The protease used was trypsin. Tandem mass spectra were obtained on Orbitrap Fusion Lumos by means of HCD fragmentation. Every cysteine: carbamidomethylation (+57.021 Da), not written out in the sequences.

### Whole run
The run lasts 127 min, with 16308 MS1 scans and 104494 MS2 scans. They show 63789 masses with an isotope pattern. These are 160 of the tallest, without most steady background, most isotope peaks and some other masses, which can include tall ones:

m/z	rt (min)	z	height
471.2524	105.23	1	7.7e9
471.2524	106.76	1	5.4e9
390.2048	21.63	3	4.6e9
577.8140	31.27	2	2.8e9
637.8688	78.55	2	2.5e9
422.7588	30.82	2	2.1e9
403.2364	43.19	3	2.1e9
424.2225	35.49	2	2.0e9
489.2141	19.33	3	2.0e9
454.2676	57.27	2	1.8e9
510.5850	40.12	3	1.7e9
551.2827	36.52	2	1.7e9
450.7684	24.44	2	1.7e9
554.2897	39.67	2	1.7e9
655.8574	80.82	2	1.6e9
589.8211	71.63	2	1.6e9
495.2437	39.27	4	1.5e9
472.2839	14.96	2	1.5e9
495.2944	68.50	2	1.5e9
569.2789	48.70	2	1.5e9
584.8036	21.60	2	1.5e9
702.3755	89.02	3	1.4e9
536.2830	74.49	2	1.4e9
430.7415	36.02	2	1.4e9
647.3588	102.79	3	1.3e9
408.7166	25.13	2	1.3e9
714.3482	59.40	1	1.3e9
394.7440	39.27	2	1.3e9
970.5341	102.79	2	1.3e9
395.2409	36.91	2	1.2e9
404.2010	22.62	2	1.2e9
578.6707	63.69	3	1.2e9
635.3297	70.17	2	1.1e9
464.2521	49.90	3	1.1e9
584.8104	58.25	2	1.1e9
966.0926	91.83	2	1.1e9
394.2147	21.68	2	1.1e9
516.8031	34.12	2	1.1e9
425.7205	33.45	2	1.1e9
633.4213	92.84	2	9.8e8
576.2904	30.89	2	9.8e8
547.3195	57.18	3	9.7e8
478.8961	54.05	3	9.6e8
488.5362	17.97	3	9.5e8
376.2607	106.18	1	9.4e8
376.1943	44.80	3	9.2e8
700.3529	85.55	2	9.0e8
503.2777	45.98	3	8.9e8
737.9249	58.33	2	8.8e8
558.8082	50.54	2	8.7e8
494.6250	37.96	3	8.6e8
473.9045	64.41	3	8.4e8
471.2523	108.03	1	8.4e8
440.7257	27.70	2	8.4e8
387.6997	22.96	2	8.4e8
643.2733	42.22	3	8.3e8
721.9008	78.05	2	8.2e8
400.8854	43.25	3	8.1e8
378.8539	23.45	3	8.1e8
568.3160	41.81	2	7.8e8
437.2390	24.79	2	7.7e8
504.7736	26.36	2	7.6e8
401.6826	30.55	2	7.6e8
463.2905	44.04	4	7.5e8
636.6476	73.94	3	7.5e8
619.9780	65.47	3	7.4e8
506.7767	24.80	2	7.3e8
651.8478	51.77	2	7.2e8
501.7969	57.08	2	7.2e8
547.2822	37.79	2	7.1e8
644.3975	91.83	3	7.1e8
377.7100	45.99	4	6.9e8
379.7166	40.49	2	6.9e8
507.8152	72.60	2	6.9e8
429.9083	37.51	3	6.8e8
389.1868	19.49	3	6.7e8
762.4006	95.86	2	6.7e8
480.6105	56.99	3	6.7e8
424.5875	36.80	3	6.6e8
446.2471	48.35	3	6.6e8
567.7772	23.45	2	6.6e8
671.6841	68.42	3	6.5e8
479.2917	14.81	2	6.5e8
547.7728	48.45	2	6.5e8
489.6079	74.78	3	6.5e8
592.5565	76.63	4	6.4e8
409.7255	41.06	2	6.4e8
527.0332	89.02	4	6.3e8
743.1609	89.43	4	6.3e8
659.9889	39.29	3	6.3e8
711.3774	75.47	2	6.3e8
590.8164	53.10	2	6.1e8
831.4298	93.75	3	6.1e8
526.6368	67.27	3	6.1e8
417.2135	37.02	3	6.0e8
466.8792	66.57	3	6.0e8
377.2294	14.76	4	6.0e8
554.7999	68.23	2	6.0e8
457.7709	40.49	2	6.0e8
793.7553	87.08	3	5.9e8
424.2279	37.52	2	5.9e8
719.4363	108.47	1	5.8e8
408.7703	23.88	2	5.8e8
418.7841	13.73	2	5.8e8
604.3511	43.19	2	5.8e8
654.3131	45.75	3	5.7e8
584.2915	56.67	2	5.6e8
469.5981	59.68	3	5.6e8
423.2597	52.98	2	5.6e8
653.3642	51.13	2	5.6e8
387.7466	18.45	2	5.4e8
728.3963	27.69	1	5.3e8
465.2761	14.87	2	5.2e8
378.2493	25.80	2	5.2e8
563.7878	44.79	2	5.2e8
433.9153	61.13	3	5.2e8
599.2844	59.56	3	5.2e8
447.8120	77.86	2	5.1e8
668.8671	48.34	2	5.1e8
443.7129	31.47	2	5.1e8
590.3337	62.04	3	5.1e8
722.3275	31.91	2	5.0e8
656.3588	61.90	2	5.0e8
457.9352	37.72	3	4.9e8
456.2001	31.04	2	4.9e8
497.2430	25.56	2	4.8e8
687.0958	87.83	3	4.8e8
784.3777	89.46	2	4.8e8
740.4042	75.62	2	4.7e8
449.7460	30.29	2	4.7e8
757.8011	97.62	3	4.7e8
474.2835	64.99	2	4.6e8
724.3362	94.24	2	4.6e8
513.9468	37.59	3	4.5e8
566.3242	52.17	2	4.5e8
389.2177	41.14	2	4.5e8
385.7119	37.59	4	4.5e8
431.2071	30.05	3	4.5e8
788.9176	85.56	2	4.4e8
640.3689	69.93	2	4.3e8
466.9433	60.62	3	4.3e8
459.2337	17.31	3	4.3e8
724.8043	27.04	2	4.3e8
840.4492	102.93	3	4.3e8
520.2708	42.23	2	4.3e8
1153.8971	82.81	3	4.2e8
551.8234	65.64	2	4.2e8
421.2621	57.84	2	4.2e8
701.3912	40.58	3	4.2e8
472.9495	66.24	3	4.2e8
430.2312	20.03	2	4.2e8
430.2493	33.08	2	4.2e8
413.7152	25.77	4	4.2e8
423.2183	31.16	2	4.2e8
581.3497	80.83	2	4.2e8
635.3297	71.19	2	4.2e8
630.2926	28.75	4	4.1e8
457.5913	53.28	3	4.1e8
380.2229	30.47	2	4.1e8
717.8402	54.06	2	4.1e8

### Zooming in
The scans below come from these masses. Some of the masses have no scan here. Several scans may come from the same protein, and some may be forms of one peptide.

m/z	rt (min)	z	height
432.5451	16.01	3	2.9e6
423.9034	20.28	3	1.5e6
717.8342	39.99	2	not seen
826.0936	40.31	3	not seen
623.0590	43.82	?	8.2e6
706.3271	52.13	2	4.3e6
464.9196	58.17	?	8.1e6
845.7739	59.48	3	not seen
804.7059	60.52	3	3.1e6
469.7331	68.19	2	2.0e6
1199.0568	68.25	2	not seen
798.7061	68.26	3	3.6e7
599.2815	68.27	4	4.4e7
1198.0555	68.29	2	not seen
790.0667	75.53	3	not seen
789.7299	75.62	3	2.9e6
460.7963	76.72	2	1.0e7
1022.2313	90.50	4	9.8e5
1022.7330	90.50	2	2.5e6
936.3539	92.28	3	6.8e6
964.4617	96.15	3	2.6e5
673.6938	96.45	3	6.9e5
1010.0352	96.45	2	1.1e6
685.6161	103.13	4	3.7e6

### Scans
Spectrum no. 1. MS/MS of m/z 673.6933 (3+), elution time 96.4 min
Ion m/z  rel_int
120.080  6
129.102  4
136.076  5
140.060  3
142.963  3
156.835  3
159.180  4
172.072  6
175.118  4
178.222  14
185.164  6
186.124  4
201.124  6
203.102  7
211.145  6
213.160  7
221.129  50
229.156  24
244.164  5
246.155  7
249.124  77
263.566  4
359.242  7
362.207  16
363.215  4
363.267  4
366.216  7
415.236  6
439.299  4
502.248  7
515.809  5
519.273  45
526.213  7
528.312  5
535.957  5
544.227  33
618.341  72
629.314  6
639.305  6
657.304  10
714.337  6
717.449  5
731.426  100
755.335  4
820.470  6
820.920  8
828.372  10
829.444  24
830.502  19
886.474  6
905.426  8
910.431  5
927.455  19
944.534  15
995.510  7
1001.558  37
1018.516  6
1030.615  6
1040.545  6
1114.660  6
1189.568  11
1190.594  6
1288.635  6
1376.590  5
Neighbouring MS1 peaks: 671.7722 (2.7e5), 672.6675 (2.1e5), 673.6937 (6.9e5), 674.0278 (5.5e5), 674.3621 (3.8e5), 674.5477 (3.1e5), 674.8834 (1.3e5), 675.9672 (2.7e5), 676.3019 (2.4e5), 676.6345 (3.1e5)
Annotated peaks: 175.118: y_1 +R; 246.155: y_2 +A; 359.242: y_3 +L; 519.273: y_4 +C; 618.341: y_5 +V; 731.426: y_6 +L; 366.216: y_6++; 830.502: y_7 +V; 944.534: y_8 +N; 1001.558: y_9 +G; 1114.660: y_10 +I; 829.444: y_15++; 249.124: b_2 +TF; 362.207: b_3 +I; 905.426: b_8; 1018.516: b_9 +I; 1189.568: b_11 +GN; 1288.635: b_12 +V; 502.248: y_4-NH3; 820.920: y_15-NH3++; 221.129: a_2; 172.072: GN internal; 185.164: VL-CO internal; 203.102: TT internal; 211.145: IP internal; 213.160: VL internal; 544.227: PTTED internal; 120.080: immonium F
Interpretation: TFIPTTEDIGNVLVCLAR
Probability: 99%
Other possibilities: none

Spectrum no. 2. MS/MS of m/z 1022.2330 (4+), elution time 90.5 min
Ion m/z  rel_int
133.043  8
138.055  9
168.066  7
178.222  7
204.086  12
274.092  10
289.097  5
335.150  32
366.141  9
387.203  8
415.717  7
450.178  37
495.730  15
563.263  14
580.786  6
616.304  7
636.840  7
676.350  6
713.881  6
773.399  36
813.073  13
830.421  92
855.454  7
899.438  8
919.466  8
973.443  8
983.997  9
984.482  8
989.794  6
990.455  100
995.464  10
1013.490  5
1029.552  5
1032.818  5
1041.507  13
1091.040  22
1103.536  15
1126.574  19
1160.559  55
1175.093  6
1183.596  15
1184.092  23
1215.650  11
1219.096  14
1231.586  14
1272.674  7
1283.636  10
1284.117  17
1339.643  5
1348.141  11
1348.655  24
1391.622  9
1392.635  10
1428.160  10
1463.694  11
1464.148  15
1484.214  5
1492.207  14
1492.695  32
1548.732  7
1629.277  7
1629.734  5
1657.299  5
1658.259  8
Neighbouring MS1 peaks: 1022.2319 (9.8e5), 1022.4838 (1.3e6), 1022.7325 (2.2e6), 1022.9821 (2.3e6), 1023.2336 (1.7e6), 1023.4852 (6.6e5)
Annotated peaks: 335.150: y_2 +CR; 450.178: y_3 +D; 563.263: y_4 +L; 676.350: y_5 +L; 773.399: y_6 +P; 387.203: y_6++; 830.421: y_7 +G; 415.717: y_7++; 990.455: y_8 +C; 495.730: y_8++; 1103.536: y_9 +L; 1160.559: y_10 +G; 580.786: y_10++; 1231.586: y_11 +A; 616.304: y_11++; 1391.622: y_12 +C; 1029.552: b_9; 1215.650: b_11 +SV; 1272.674: b_12 +G; 636.840: b_12++; 713.881: b_14++ +PG; 855.454: b_16++ +PW; 919.466: b_17++ +Q; 983.997: b_18++ +E; 1041.507: b_19++ +D; 1091.040: b_20++ +V; 1126.574: b_21++ +A; 1183.596: b_22++ +N; 1219.096: b_23++ +A; 813.073: b_23+++; 1283.636: b_24++ +E; 1348.141: b_25++ +E; 1428.160: b_26++ +C; 1463.694: b_27++ +A; 1492.207: b_28++ +G; 1548.732: b_29++ +L; 1032.818: b_29+++; 1339.643: b_25-NH3++; 289.097: CAG internal; 133.043: immonium C(cam); 1184.092: b_22++ 13C; 1392.635: y_12 13C
Interpretation: GTELQHLLHSVGPGPWQEDVANAEECAGLCGPLLDCR
Probability: 99%
Other possibilities: none

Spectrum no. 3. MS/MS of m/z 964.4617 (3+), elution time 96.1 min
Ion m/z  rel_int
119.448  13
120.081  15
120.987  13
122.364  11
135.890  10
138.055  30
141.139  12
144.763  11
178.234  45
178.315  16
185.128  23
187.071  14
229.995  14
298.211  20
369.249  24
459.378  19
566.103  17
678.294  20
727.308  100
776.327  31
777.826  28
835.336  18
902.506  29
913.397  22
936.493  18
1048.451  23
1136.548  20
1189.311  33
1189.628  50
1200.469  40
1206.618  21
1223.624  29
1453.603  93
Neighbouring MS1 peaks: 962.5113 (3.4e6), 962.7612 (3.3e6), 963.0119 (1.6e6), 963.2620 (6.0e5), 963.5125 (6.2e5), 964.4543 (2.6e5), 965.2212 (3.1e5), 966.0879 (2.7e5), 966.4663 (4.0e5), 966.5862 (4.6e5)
Annotated peaks: 776.327: y_8; 913.397: y_9 +H; 1200.469: y_12 +GDD; 1453.603: y_15 +PGV; 727.308: y_15++; 777.826: y_16++ +T; 185.128: b_2 +AL; 298.211: b_3 +L; 369.249: b_4 +A; 902.506: b_8; 1223.624: b_11 +FSS; 187.071: y_2-H2O; 1206.618: b_11-NH3; 120.081: immonium F
Interpretation: ALLALQEYFSSLTPGVGDDHPSWGSGEG with an M+1 precursor
Probability: 90%
Other possibilities: none

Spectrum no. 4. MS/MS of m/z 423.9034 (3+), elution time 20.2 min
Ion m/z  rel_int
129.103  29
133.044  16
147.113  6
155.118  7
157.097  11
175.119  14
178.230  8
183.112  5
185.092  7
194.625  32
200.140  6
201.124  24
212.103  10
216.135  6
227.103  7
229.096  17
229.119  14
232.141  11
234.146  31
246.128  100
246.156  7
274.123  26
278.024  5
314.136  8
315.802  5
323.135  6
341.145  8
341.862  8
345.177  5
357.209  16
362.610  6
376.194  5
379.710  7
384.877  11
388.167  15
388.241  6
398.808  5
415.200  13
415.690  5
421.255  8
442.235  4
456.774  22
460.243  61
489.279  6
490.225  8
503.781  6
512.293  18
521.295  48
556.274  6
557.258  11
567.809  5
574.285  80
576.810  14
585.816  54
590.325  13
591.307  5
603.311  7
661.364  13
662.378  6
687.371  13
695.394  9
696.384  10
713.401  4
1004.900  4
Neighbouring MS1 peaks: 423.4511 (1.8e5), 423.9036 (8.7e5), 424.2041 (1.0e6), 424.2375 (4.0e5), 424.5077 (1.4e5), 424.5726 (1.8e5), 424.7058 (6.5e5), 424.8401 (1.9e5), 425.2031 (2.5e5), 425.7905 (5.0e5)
Annotated peaks: 175.119: y_1 +R; 388.241: y_3 +GR; 194.625: y_3++; 713.401: y_6 +PLD; 357.209: y_6++; 421.255: y_7++ +K; 456.774: y_8++ +A; 521.295: y_9++ +E; 585.816: y_10++ +E; 229.119: b_2 +VE; 695.394: y_6-H2O; 696.384: y_6-NH3; 512.293: y_9-H2O++; 576.810: y_10-H2O++; 201.124: a_2
Interpretation: VEEAKPLDGRR
Probability: 99%
Other possibilities: none
Apparently also in the isolation window: CLNPESK (2+), giving 147.113: y_1; 234.146: y_2; 274.123: b_2; 388.167: b_3; 460.243: y_4; 574.285: y_5; 687.371: y_6

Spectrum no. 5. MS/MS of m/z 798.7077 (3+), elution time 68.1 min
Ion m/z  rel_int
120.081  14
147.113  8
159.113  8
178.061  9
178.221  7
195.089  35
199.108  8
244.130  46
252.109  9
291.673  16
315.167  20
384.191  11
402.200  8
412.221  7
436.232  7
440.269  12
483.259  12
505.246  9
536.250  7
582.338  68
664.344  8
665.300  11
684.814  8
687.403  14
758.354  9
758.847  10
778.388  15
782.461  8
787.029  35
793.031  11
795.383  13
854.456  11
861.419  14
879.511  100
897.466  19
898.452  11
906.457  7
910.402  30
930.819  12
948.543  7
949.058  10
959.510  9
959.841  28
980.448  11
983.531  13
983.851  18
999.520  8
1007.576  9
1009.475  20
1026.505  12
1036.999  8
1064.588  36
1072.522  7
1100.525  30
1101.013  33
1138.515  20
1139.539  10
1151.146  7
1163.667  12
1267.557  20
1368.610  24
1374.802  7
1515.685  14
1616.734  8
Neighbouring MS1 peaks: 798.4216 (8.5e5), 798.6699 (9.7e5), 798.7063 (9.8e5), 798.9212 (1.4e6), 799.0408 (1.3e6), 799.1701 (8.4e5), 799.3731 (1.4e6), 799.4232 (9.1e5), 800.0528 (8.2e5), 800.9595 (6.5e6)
Annotated peaks: 147.113: y_1 +K; 536.250: y_4 +EME; 664.344: y_5 +K; 795.383: y_6 +M; 910.402: y_7 +D; 1009.475: y_8 +V; 505.246: y_8++; 1138.515: y_9 +E; 1267.557: y_10 +E; 1368.610: y_11 +T; 684.814: y_11++; 1515.685: y_12 +F; 758.354: y_12++; 1616.734: y_13 +T; 1100.525: y_19++; 195.089: b_2 +GH; 252.109: b_3 +G; 436.232: b_5 +AI; 665.300: b_7 +ND; 778.388: b_8 +L; 1026.505: b_10 +TF; 861.419: b_9-H2O; 793.031: precursor-NH3+++; 120.081: immonium F
Interpretation: GHGAINDLTFTEEVDMKEMEK
Probability: 99%
Other possibilities: none

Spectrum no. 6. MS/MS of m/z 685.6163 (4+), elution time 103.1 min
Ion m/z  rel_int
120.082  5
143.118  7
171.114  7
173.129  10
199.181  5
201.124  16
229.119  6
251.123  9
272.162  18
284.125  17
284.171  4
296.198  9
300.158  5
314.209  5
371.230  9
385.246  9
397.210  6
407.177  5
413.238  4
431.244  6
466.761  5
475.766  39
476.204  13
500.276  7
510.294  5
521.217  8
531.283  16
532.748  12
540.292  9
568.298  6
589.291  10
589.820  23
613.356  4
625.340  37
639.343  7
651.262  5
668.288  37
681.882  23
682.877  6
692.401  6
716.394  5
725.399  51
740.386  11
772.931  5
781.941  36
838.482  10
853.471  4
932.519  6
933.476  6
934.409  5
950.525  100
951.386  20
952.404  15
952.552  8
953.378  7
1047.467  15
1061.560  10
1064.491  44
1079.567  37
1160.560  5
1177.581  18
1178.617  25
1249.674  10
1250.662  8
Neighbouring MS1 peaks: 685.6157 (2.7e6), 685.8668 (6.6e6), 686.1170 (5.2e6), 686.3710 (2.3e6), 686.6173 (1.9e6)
Annotated peaks: 284.171: y_2 +HK; 431.244: y_3 +F; 568.298: y_4 +H; 639.343: y_5 +A; 740.386: y_6 +T; 853.471: y_7 +L; 950.525: y_8 +P; 475.766: y_8++; 1079.567: y_9 +E; 540.292: y_9++; 589.820: y_10++ +V; 1249.674: y_11 +A; 625.340: y_11++; 681.882: y_12++ +L; 725.399: y_13++ +S; 781.941: y_14++ +L; 838.482: y_15++ +L; 952.552: y_17++ +DL; 407.177: b_3 +MFQ; 521.217: b_4 +N; 668.288: b_5 +F; 1064.491: b_9; 1177.581: b_10 +L; 932.519: y_8-H2O; 466.761: y_8-H2O++; 1061.560: y_9-H2O; 531.283: y_9-H2O++; 716.394: y_13-H2O++; 772.931: y_14-H2O++; 651.262: b_5-NH3; 1047.467: b_9-NH3; 1160.560: b_10-NH3; 251.123: a_2; 143.118: AV-CO internal; 171.114: AV internal; 173.129: LS-CO internal; 201.124: LS internal; 229.119: DL internal; 272.162: SLA internal; 284.125: PAD internal; 296.198: LLS-H2O internal; 300.158: ADL internal; 314.209: LLS internal; 371.230: SLAV internal; 385.246: LSLA internal; 397.210: PADL internal; 413.238: ADLL internal; 510.294: PADLL internal; 120.082: immonium F
Interpretation: MFQNFPADLLLSLAVEPLTAHFHK
Probability: 99%
Other possibilities: none

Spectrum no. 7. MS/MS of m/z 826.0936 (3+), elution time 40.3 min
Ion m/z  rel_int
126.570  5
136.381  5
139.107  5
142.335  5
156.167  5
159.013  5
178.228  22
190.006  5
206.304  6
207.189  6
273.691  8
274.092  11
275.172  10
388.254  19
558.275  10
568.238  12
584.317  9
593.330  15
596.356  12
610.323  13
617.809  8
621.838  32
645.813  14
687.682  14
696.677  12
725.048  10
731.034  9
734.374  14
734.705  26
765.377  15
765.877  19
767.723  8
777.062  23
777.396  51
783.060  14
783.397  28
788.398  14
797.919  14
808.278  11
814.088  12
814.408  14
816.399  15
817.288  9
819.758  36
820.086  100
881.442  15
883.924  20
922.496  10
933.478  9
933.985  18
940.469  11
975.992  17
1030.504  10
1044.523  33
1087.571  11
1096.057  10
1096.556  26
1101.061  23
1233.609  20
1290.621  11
Annotated peaks: 275.172: y_2 +QK; 388.254: y_3 +L; 596.356: y_5 +AH; 593.330: y_10++; 621.838: y_11++ +G; 797.919: y_14++ +TNH; 933.478: y_16++ +RD; 1096.057: y_19++ +PLD; 610.323: b_6; 881.442: b_8 +RD; 1096.556: b_10 +TN; 1233.609: b_11 +H; 1290.621: b_12 +G; 645.813: b_12++; 883.924: b_16++; 940.469: b_17++ +L; 975.992: b_18++ +A; 1044.523: b_19++ +H; 1101.061: b_20++ +L; 1087.571: y_19-NH3++; 819.758: precursor-H2O+++; 820.086: precursor-NH3+++; 933.985: y_16++ 13C
Interpretation: IGNPLDRDTNHGPQNHLAHLQK with an M+1 precursor
Probability: 99%
Other possibilities: none

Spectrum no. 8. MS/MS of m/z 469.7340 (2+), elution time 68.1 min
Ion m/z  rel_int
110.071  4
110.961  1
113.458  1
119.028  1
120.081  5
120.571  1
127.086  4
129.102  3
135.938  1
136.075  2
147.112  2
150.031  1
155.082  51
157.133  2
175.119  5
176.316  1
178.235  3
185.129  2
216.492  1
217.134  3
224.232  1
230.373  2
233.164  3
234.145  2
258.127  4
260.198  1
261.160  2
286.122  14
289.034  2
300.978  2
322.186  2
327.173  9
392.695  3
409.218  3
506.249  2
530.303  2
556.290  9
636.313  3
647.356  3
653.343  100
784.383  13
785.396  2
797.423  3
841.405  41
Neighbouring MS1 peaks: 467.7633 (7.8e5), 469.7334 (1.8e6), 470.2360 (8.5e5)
Annotated peaks: 175.119: y_1 +R; 322.186: y_2 +F; 409.218: y_3 +S; 556.290: y_4 +F; 653.343: y_5 +P; 327.173: y_5++; 784.383: y_6 +M; 392.695: y_6++; 841.405: y_7 +G; 155.082: b_2 +PG; 286.122: b_3 +M; 636.313: y_5-NH3; 127.086: a_2; 258.127: a_3; 120.081: immonium F
Interpretation: PGMPFSFR
Probability: 99%
Other possibilities: none

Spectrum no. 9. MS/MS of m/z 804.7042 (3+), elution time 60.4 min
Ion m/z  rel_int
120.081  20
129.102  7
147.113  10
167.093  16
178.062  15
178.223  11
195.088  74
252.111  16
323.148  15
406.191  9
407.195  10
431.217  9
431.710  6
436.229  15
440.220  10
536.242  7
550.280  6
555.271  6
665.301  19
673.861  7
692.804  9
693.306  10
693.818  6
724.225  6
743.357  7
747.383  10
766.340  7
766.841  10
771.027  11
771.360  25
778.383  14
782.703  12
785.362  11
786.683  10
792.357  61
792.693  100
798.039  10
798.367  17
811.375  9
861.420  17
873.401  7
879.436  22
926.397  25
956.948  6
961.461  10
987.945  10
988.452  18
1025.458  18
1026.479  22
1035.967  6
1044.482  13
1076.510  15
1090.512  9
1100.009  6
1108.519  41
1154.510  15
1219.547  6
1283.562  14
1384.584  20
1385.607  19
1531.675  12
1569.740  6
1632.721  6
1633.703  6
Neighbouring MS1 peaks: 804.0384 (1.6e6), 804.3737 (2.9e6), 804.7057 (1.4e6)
Annotated peaks: 147.113: y_1 +K; 407.195: y_3 +ME; 536.242: y_4 +E; 811.375: y_6 +M(+15.99)K; 406.191: y_6++; 926.397: y_7 +D; 1025.458: y_8 +V; 1154.510: y_9 +E; 1283.562: y_10 +E; 1384.584: y_11 +T; 692.804: y_11++; 1531.675: y_12 +F; 766.340: y_12++; 1632.721: y_13 +T; 873.401: y_14++ +L; 987.945: y_16++ +ND; 1044.482: y_17++ +I; 1108.519: y_19++ +GA; 195.088: b_2 +GH; 252.111: b_3 +G; 323.148: b_4 +A; 436.229: b_5 +I; 550.280: b_6 +N; 665.301: b_7 +D; 778.383: b_8 +L; 879.436: b_9 +T; 440.220: b_9++; 129.102: y_1-H2O; 1090.512: y_9-CH4SO; 1035.967: y_17-NH3++; 1076.510: y_19-CH4SO++; 1100.009: y_19-NH3++; 861.420: b_9-H2O; 431.217: b_9-H2O++; 431.710: b_9-NH3++; 555.271: b_11-H2O++; 167.093: a_2; 782.703: precursor-CH4SO+++; 798.039: precursor-H2O+++; 798.367: precursor-NH3+++; 120.081: immonium F; 693.306: y_11++ 13C; 766.841: y_12++ 13C; 988.452: y_16++ 13C
Interpretation: GHGAINDLTFTEEVDM(+15.99)KEMEK with an M+2 precursor
Probability: 98%
Other possibilities: none

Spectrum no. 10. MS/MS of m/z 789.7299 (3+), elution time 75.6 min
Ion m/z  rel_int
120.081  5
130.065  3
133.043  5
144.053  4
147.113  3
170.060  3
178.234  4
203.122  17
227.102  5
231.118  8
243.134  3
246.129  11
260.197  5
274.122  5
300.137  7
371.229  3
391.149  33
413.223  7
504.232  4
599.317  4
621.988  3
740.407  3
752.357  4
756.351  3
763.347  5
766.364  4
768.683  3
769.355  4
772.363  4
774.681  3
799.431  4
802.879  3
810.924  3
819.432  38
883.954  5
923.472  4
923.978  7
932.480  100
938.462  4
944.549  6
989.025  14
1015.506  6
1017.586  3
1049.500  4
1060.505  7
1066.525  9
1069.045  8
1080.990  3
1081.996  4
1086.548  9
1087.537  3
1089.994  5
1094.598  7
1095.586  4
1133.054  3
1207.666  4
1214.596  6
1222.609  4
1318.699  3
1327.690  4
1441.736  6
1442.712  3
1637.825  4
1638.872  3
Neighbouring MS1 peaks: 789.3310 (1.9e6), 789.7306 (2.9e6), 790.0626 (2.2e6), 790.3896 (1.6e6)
Annotated peaks: 147.113: y_1 +K; 260.197: y_2 +L; 599.317: y_5 +SHD; 799.431: y_7 +TV; 1015.506: y_9 +SE; 1086.548: y_10 +A; 1214.596: y_11 +Q; 1327.690: y_12 +L; 1441.736: y_13 +N; 819.432: y_15++ +PV; 883.954: y_16++ +E; 932.480: y_17++ +P; 989.025: y_18++ +L; 1069.045: y_19++ +C; 231.118: b_2 +MV; 391.149: b_3 +C; 504.232: b_4 +L; 810.924: y_15-NH3++; 923.472: y_17-H2O++; 923.978: y_17-NH3++; 203.122: a_2; 227.102: PE internal; 246.129: CL-CO internal; 274.122: CL internal; 133.043: immonium C(cam)
Interpretation: MVCLPEPVNLQASETVSHDLK
Probability: 99%
Other possibilities: none

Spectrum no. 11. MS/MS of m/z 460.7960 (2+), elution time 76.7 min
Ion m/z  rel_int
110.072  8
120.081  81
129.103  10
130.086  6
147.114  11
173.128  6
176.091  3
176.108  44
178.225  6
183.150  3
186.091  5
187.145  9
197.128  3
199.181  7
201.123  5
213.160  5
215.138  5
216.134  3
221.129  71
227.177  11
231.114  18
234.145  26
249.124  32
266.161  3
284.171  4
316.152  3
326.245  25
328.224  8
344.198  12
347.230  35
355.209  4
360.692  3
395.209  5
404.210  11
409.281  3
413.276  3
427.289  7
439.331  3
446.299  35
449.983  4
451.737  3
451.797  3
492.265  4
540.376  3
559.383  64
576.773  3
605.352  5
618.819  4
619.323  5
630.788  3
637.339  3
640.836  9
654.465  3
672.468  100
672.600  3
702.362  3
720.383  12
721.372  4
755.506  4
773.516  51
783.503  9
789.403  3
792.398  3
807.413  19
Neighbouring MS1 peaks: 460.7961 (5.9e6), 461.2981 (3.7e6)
Annotated peaks: 147.114: y_1 +K; 234.145: y_2 +S; 347.230: y_3 +L; 446.299: y_4 +V; 559.383: y_5 +L; 672.468: y_6 +I; 773.516: y_7 +T; 249.124: b_2 +FT; 129.103: y_1-H2O; 130.086: y_1-NH3; 216.134: y_2-H2O; 215.138: y_4-NH3++; 328.224: y_6-NH3++; 755.506: y_7-H2O; 231.114: b_2-H2O; 344.198: b_3-H2O; 221.129: a_2; 173.128: LS-CO internal; 199.181: IL-CO internal; 201.123: LS internal; 213.160: LV internal; 227.177: IL internal; 326.245: ILV internal; 413.276: LVLS internal; 439.331: ILVL internal; 120.081: immonium F
Interpretation: FTILVLSK
Probability: 99%
Other possibilities: none

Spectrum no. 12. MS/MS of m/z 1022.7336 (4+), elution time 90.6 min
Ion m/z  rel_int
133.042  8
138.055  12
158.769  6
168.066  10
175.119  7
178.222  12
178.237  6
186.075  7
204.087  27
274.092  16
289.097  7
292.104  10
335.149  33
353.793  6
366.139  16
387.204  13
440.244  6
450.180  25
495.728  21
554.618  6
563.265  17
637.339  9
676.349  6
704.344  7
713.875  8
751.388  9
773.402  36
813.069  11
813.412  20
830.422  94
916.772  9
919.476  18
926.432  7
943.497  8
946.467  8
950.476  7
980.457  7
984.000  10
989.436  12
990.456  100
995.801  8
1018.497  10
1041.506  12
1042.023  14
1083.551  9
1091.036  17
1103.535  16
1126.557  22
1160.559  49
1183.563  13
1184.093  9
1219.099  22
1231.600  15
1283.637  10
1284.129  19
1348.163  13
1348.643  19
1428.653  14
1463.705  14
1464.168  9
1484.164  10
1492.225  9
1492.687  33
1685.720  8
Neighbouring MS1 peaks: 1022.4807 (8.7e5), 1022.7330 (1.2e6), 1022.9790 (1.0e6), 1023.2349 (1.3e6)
Annotated peaks: 175.119: y_1 +R; 335.149: y_2 +C; 450.180: y_3 +D; 563.265: y_4 +L; 676.349: y_5 +L; 773.402: y_6 +P; 387.204: y_6++; 830.422: y_7 +G; 990.456: y_8 +C; 495.728: y_8++; 1103.535: y_9 +L; 1160.559: y_10 +G; 1231.600: y_11 +A; 713.875: b_14++; 919.476: b_17++ +PWQ; 984.000: b_18++ +E; 1041.506: b_19++ +D; 1091.036: b_20++ +V; 1126.557: b_21++ +A; 751.388: b_21+++; 1183.563: b_22++ +N; 1219.099: b_23++ +A; 813.069: b_23+++; 1283.637: b_24++ +E; 1348.163: b_25++ +E; 289.097: CAG internal; 133.042: immonium C(cam); 1284.129: b_24++ 13C
Interpretation: GTELQHLLHSVGPGPWQEDVANAEECAGLCGPLLDCR with an M+2 precursor
Probability: 60%
Other possibilities: GTELQHLLHSVGPGPWQEDVAN(+0.98)AEECAGLCGPLLDCR with an M+1 precursor [35%]
The extra dalton could be deamidation or an isotope peak.

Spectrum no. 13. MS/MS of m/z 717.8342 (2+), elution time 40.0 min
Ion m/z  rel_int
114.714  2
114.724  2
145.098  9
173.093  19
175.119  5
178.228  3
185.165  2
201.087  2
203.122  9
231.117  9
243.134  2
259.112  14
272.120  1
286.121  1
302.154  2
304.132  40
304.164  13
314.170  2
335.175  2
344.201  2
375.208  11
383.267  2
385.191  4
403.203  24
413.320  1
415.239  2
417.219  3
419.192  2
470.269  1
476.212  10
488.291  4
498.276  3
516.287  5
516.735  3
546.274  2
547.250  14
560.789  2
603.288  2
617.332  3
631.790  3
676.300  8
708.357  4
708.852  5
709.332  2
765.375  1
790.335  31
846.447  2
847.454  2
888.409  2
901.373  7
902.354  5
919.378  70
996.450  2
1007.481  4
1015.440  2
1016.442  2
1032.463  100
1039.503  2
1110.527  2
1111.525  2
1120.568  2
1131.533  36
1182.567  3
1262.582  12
Annotated peaks: 175.119: y_1 +R; 304.164: y_2 +E; 419.192: y_3 +D; 476.212: y_4 +G; 547.250: y_5 +A; 790.335: y_7 +NE; 919.378: y_8 +E; 1032.463: y_9 +I; 516.735: y_9++; 1131.533: y_10 +V; 1262.582: y_11 +M; 631.790: y_11++; 173.093: b_2 +TA; 304.132: b_3 +M; 403.203: b_4 +V; 516.287: b_5 +I; 888.409: b_8 +ENE; 901.373: y_8-H2O; 902.354: y_8-NH3; 1015.440: y_9-NH3; 286.121: b_3-H2O; 385.191: b_4-H2O; 498.276: b_5-H2O; 145.098: a_2; 375.208: a_4; 488.291: a_5; 201.087: EA internal; 203.122: MV-CO internal; 231.117: MV internal; 243.134: IE internal; 302.154: AMV internal; 344.201: MVI internal; 415.239: AMVI internal; 1016.442: y_9-NH3 13C
Interpretation: TAMVIENEAGDER
Probability: 99%
Other possibilities: none

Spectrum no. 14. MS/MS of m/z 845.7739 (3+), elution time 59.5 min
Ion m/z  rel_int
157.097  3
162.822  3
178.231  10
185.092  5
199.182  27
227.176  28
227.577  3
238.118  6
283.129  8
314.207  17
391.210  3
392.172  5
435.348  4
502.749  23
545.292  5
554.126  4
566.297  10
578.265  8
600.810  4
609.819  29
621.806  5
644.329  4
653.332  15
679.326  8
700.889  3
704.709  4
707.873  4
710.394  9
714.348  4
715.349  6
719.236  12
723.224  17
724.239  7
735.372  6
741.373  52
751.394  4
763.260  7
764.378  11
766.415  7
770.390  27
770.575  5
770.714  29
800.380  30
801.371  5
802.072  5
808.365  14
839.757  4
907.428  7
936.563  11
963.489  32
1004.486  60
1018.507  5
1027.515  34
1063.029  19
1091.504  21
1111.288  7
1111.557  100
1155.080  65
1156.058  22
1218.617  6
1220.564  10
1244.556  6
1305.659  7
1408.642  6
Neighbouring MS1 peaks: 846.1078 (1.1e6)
Annotated peaks: 392.172: y_3 +CGR; 578.265: y_5 +SV; 679.326: y_6 +T; 808.365: y_7 +E; 907.428: y_8 +V; 1004.486: y_9 +P; 502.749: y_9++; 1091.504: y_10 +S; 1220.564: y_11 +E; 800.380: y_15++; 963.489: y_18++ +GRL; 1027.515: y_19++ +Q; 1063.029: y_20++ +A; 1111.557: y_21++ +P; 741.373: y_21+++; 1155.080: y_22++ +S; 227.176: b_2 +LL; 314.207: b_3 +S; 936.563: b_9; 766.415: b_15++; 1018.507: y_19-H2O++; 199.182: a_2; 839.757: precursor-H2O+++; 157.097: SP-CO internal; 185.092: SP internal
Interpretation: LLSPAQGRLPGPQESPVETSVCGR
Probability: 99%
Other possibilities: none

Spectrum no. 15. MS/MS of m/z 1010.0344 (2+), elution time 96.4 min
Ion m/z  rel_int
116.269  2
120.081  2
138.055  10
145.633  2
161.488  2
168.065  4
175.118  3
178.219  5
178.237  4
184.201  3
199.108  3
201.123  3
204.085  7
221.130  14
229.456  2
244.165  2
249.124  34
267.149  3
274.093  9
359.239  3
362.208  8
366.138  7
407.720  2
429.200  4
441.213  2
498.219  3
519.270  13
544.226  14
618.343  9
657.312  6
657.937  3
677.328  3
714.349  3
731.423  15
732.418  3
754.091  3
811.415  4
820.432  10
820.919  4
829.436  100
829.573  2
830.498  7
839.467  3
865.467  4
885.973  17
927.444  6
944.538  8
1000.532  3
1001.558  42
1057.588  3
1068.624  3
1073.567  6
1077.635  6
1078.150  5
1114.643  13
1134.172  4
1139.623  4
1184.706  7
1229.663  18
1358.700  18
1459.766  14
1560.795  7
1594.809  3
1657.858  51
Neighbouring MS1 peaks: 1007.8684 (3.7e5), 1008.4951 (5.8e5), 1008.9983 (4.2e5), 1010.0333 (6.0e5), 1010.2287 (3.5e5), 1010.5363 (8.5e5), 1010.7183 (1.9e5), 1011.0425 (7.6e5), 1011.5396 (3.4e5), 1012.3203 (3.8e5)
Same neutral mass as scan 1, in a different charge state and at about the same time. The peaks in common include that scan's y_4, y_5, y_6, y_7, y_8, y_9, y_10 and y_15++.
Annotated peaks: 175.118: y_1 +R; 359.239: y_3 +LA; 519.270: y_4 +C; 618.343: y_5 +V; 731.423: y_6 +L; 830.498: y_7 +V; 944.538: y_8 +N; 1001.558: y_9 +G; 1114.643: y_10 +I; 1229.663: y_11 +D; 1358.700: y_12 +E; 1459.766: y_13 +T; 1560.795: y_14 +T; 1657.858: y_15 +P; 829.436: y_15++; 885.973: y_16++ +I; 249.124: b_2 +TF; 362.208: b_3 +I; 820.432: y_15-H2O++; 820.919: y_15-NH3++; 221.130: a_2; 199.108: PT internal; 429.200: PTTE internal; 544.226: PTTED internal; 657.312: PTTEDI internal; 120.081: immonium F
Interpretation: TFIPTTEDIGNVLVCLAR
Probability: 99%
Other possibilities: none

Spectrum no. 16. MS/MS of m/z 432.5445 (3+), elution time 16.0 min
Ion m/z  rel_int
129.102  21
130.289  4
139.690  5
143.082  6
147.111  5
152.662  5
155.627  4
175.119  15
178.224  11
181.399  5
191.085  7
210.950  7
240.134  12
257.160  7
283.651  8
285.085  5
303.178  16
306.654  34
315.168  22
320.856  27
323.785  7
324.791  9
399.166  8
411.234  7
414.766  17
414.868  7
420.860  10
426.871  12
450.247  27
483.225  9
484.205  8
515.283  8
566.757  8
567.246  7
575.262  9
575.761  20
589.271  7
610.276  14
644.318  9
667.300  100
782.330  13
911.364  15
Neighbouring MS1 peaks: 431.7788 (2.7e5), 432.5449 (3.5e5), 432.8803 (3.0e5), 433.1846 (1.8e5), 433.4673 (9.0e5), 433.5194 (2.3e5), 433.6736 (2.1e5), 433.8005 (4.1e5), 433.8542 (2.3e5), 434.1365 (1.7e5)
Annotated peaks: 175.119: y_1 +R; 303.178: y_2 +Q; 450.247: y_3 +F; 610.276: y_4 +C; 667.300: y_5 +G; 782.330: y_6 +N(+0.98); 911.364: y_7 +E; 257.160: b_2 +KQ; 315.168: b_5++ +KEN(+0.98); 575.262: y_9-H2O++; 575.761: y_9-NH3++; 240.134: b_2-NH3; 306.654: b_5-NH3++; 426.871: precursor-NH3+++
Interpretation: KQKEN(+0.98)GCFQR
Probability: 99%
Other possibilities: none

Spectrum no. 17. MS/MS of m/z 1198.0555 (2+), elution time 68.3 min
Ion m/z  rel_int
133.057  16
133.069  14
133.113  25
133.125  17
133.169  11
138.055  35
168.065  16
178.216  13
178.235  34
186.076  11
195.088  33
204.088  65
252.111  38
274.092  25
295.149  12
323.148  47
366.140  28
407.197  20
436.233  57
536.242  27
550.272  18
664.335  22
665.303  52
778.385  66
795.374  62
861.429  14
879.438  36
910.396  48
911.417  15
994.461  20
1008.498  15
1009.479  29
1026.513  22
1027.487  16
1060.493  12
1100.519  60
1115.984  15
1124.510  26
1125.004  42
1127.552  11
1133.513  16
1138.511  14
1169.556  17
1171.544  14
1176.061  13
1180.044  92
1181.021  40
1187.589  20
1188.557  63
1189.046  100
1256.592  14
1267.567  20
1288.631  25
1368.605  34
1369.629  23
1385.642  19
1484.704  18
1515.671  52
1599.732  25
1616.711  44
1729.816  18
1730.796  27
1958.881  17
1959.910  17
Annotated peaks: 407.197: y_3 +MEK; 536.242: y_4 +E; 664.335: y_5 +K; 795.374: y_6 +M; 910.396: y_7 +D; 1009.479: y_8 +V; 1138.511: y_9 +E; 1267.567: y_10 +E; 1368.605: y_11 +T; 1515.671: y_12 +F; 1616.711: y_13 +T; 1729.816: y_14 +L; 1958.881: y_16 +ND; 1100.519: y_19++ +GAI; 195.088: b_2 +GH; 252.111: b_3 +G; 323.148: b_4 +A; 436.233: b_5 +I; 550.272: b_6 +N; 665.303: b_7 +D; 778.385: b_8 +L; 879.438: b_9 +T; 1026.513: b_10 +F; 1127.552: b_11 +T; 1256.592: b_12 +E; 1385.642: b_13 +E; 1484.704: b_14 +V; 1599.732: b_15 +D; 1730.796: b_16 +M; 994.461: b_18++ +KE; 1124.510: b_20++ +ME; 1027.487: y_17-H2O++; 861.429: b_9-H2O; 1008.498: b_10-H2O; 1115.984: b_20-NH3++; 1188.557: precursor-H2O++; 1189.046: precursor-NH3++; 1125.004: b_20++ 13C
Interpretation: GHGAINDLTFTEEVDMKEMEK with an M+1 precursor
Probability: 99%
Other possibilities: none

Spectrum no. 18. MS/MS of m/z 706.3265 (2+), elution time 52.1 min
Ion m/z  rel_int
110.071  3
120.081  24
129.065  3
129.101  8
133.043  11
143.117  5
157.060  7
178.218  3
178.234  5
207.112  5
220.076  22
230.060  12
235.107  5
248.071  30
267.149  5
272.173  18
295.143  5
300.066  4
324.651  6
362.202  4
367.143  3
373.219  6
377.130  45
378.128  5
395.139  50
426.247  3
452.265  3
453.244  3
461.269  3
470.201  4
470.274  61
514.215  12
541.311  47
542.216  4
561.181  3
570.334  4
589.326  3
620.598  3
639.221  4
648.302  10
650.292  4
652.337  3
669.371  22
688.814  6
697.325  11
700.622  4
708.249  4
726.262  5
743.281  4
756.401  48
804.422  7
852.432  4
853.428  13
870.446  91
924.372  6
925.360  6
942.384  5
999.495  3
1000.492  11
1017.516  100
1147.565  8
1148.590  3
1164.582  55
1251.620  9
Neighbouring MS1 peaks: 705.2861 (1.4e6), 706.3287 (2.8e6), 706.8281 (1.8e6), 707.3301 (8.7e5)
Annotated peaks: 272.173: y_2 +PR; 373.219: y_3 +T; 470.274: y_4 +P; 541.311: y_5 +A; 669.371: y_6 +Q; 756.401: y_7 +S; 870.446: y_8 +N; 1017.516: y_9 +F; 1164.582: y_10 +F; 1251.620: y_11 +S; 248.071: b_2 +CS; 395.139: b_3 +F; 542.216: b_4 +F; 743.281: b_6 +NS; 942.384: b_8 +QA; 452.265: y_4-H2O; 453.244: y_4-NH3; 652.337: y_6-NH3; 852.432: y_8-H2O; 853.428: y_8-NH3; 999.495: y_9-H2O; 1000.492: y_9-NH3; 1147.565: y_10-NH3; 230.060: b_2-H2O; 377.130: b_3-H2O; 639.221: b_5-NH3; 726.262: b_6-NH3; 924.372: b_8-H2O; 925.360: b_8-NH3; 133.043: a_1; 220.076: a_2; 367.143: a_3; 514.215: a_4; 697.325: precursor-H2O++; 207.112: SF-CO internal; 235.107: SF internal; 267.149: FF-CO internal; 295.143: FF internal; 120.081: immonium F
Interpretation: CSFFNSQAPTPR
Probability: 99%
Other possibilities: none

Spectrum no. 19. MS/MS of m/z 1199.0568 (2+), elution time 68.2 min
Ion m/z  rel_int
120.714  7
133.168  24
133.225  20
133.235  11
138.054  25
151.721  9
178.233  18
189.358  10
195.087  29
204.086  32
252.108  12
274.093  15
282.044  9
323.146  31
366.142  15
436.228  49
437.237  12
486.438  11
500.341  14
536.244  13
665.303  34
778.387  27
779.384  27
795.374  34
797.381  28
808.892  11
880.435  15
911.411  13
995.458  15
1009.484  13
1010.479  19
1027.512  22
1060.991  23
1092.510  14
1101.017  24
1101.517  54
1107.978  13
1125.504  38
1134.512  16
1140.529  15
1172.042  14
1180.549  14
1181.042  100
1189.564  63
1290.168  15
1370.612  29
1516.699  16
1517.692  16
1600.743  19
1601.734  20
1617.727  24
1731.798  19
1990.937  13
Annotated peaks: 536.244: y_4; 795.374: y_6 +MK; 1009.484: y_8 +VD; 195.087: b_2 +GH; 252.108: b_3 +G; 323.146: b_4 +A; 436.228: b_5 +I; 665.303: b_7 +ND; 778.387: b_8 +L; 779.384: b_8 13C; 1010.479: y_8 13C
Interpretation: GHGAINDLTFTEEVDMKEMEK with an M+3 precursor
Probability: 90%
Other possibilities: none

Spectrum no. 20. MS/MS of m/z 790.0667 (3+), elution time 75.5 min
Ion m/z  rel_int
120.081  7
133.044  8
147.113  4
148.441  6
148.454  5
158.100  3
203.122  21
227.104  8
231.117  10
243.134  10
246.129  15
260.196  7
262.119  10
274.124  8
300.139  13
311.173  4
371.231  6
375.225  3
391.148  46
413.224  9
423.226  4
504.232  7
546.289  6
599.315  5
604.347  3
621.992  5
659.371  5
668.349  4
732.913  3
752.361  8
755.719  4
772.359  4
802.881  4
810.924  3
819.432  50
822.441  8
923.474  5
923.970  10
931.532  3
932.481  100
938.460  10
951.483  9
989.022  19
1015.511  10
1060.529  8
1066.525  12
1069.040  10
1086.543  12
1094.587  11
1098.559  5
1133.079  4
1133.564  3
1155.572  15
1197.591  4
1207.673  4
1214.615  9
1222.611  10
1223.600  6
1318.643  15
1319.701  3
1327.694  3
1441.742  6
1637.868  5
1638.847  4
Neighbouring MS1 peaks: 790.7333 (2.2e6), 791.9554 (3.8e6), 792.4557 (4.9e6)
Annotated peaks: 147.113: y_1 +K; 260.196: y_2 +L; 375.225: y_3 +D; 599.315: y_5 +SH; 1015.511: y_9; 1086.543: y_10 +A; 1214.615: y_11 +Q; 1327.694: y_12 +L; 1441.742: y_13 +N; 1637.868: y_15 +PV; 819.432: y_15++; 932.481: y_17++ +PE; 989.022: y_18++ +L; 1069.040: y_19++ +C; 231.117: b_2 +MV; 391.148: b_3 +C; 504.232: b_4 +L; 1197.591: y_11-NH3; 810.924: y_15-NH3++; 923.474: y_17-H2O++; 923.970: y_17-NH3++; 1060.529: y_19-NH3++; 203.122: a_2; 227.104: PE internal; 246.129: CL-CO internal; 274.124: CL internal; 311.173: PVN internal; 423.226: PEPV internal; 133.044: immonium C(cam)
Interpretation: MVCLPEPVNLQASETVSHDLK with an M+1 precursor
Probability: 99%
Other possibilities: none

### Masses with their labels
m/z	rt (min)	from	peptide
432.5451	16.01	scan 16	KQKEN(+0.98)GCFQR
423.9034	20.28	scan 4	VEEAKPLDGRR
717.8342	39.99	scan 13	TAMVIENEAGDER
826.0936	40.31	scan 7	IGNPLDRDTNHGPQNHLAHLQK with an M+1 precursor
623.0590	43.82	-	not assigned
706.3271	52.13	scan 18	CSFFNSQAPTPR
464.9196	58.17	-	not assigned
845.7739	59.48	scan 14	LLSPAQGRLPGPQESPVETSVCGR
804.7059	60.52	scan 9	GHGAINDLTFTEEVDM(+15.99)KEMEK with an M+2 precursor
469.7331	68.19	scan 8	PGMPFSFR
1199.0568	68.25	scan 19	GHGAINDLTFTEEVDMKEMEK with an M+3 precursor
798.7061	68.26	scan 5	GHGAINDLTFTEEVDMKEMEK
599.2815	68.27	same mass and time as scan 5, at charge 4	GHGAINDLTFTEEVDMKEMEK
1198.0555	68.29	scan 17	GHGAINDLTFTEEVDMKEMEK with an M+1 precursor
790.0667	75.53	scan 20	MVCLPEPVNLQASETVSHDLK with an M+1 precursor
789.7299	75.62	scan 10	MVCLPEPVNLQASETVSHDLK
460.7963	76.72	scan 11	FTILVLSK
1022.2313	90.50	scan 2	GTELQHLLHSVGPGPWQEDVANAEECAGLCGPLLDCR
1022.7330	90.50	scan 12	GTELQHLLHSVGPGPWQEDVANAEECAGLCGPLLDCR with an M+2 precursor (uncertain)
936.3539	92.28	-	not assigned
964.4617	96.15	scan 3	ALLALQEYFSSLTPGVGDDHPSWGSGEG with an M+1 precursor
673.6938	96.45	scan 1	TFIPTTEDIGNVLVCLAR
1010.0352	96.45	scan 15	TFIPTTEDIGNVLVCLAR
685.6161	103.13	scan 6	MFQNFPADLLLSLAVEPLTAHFHK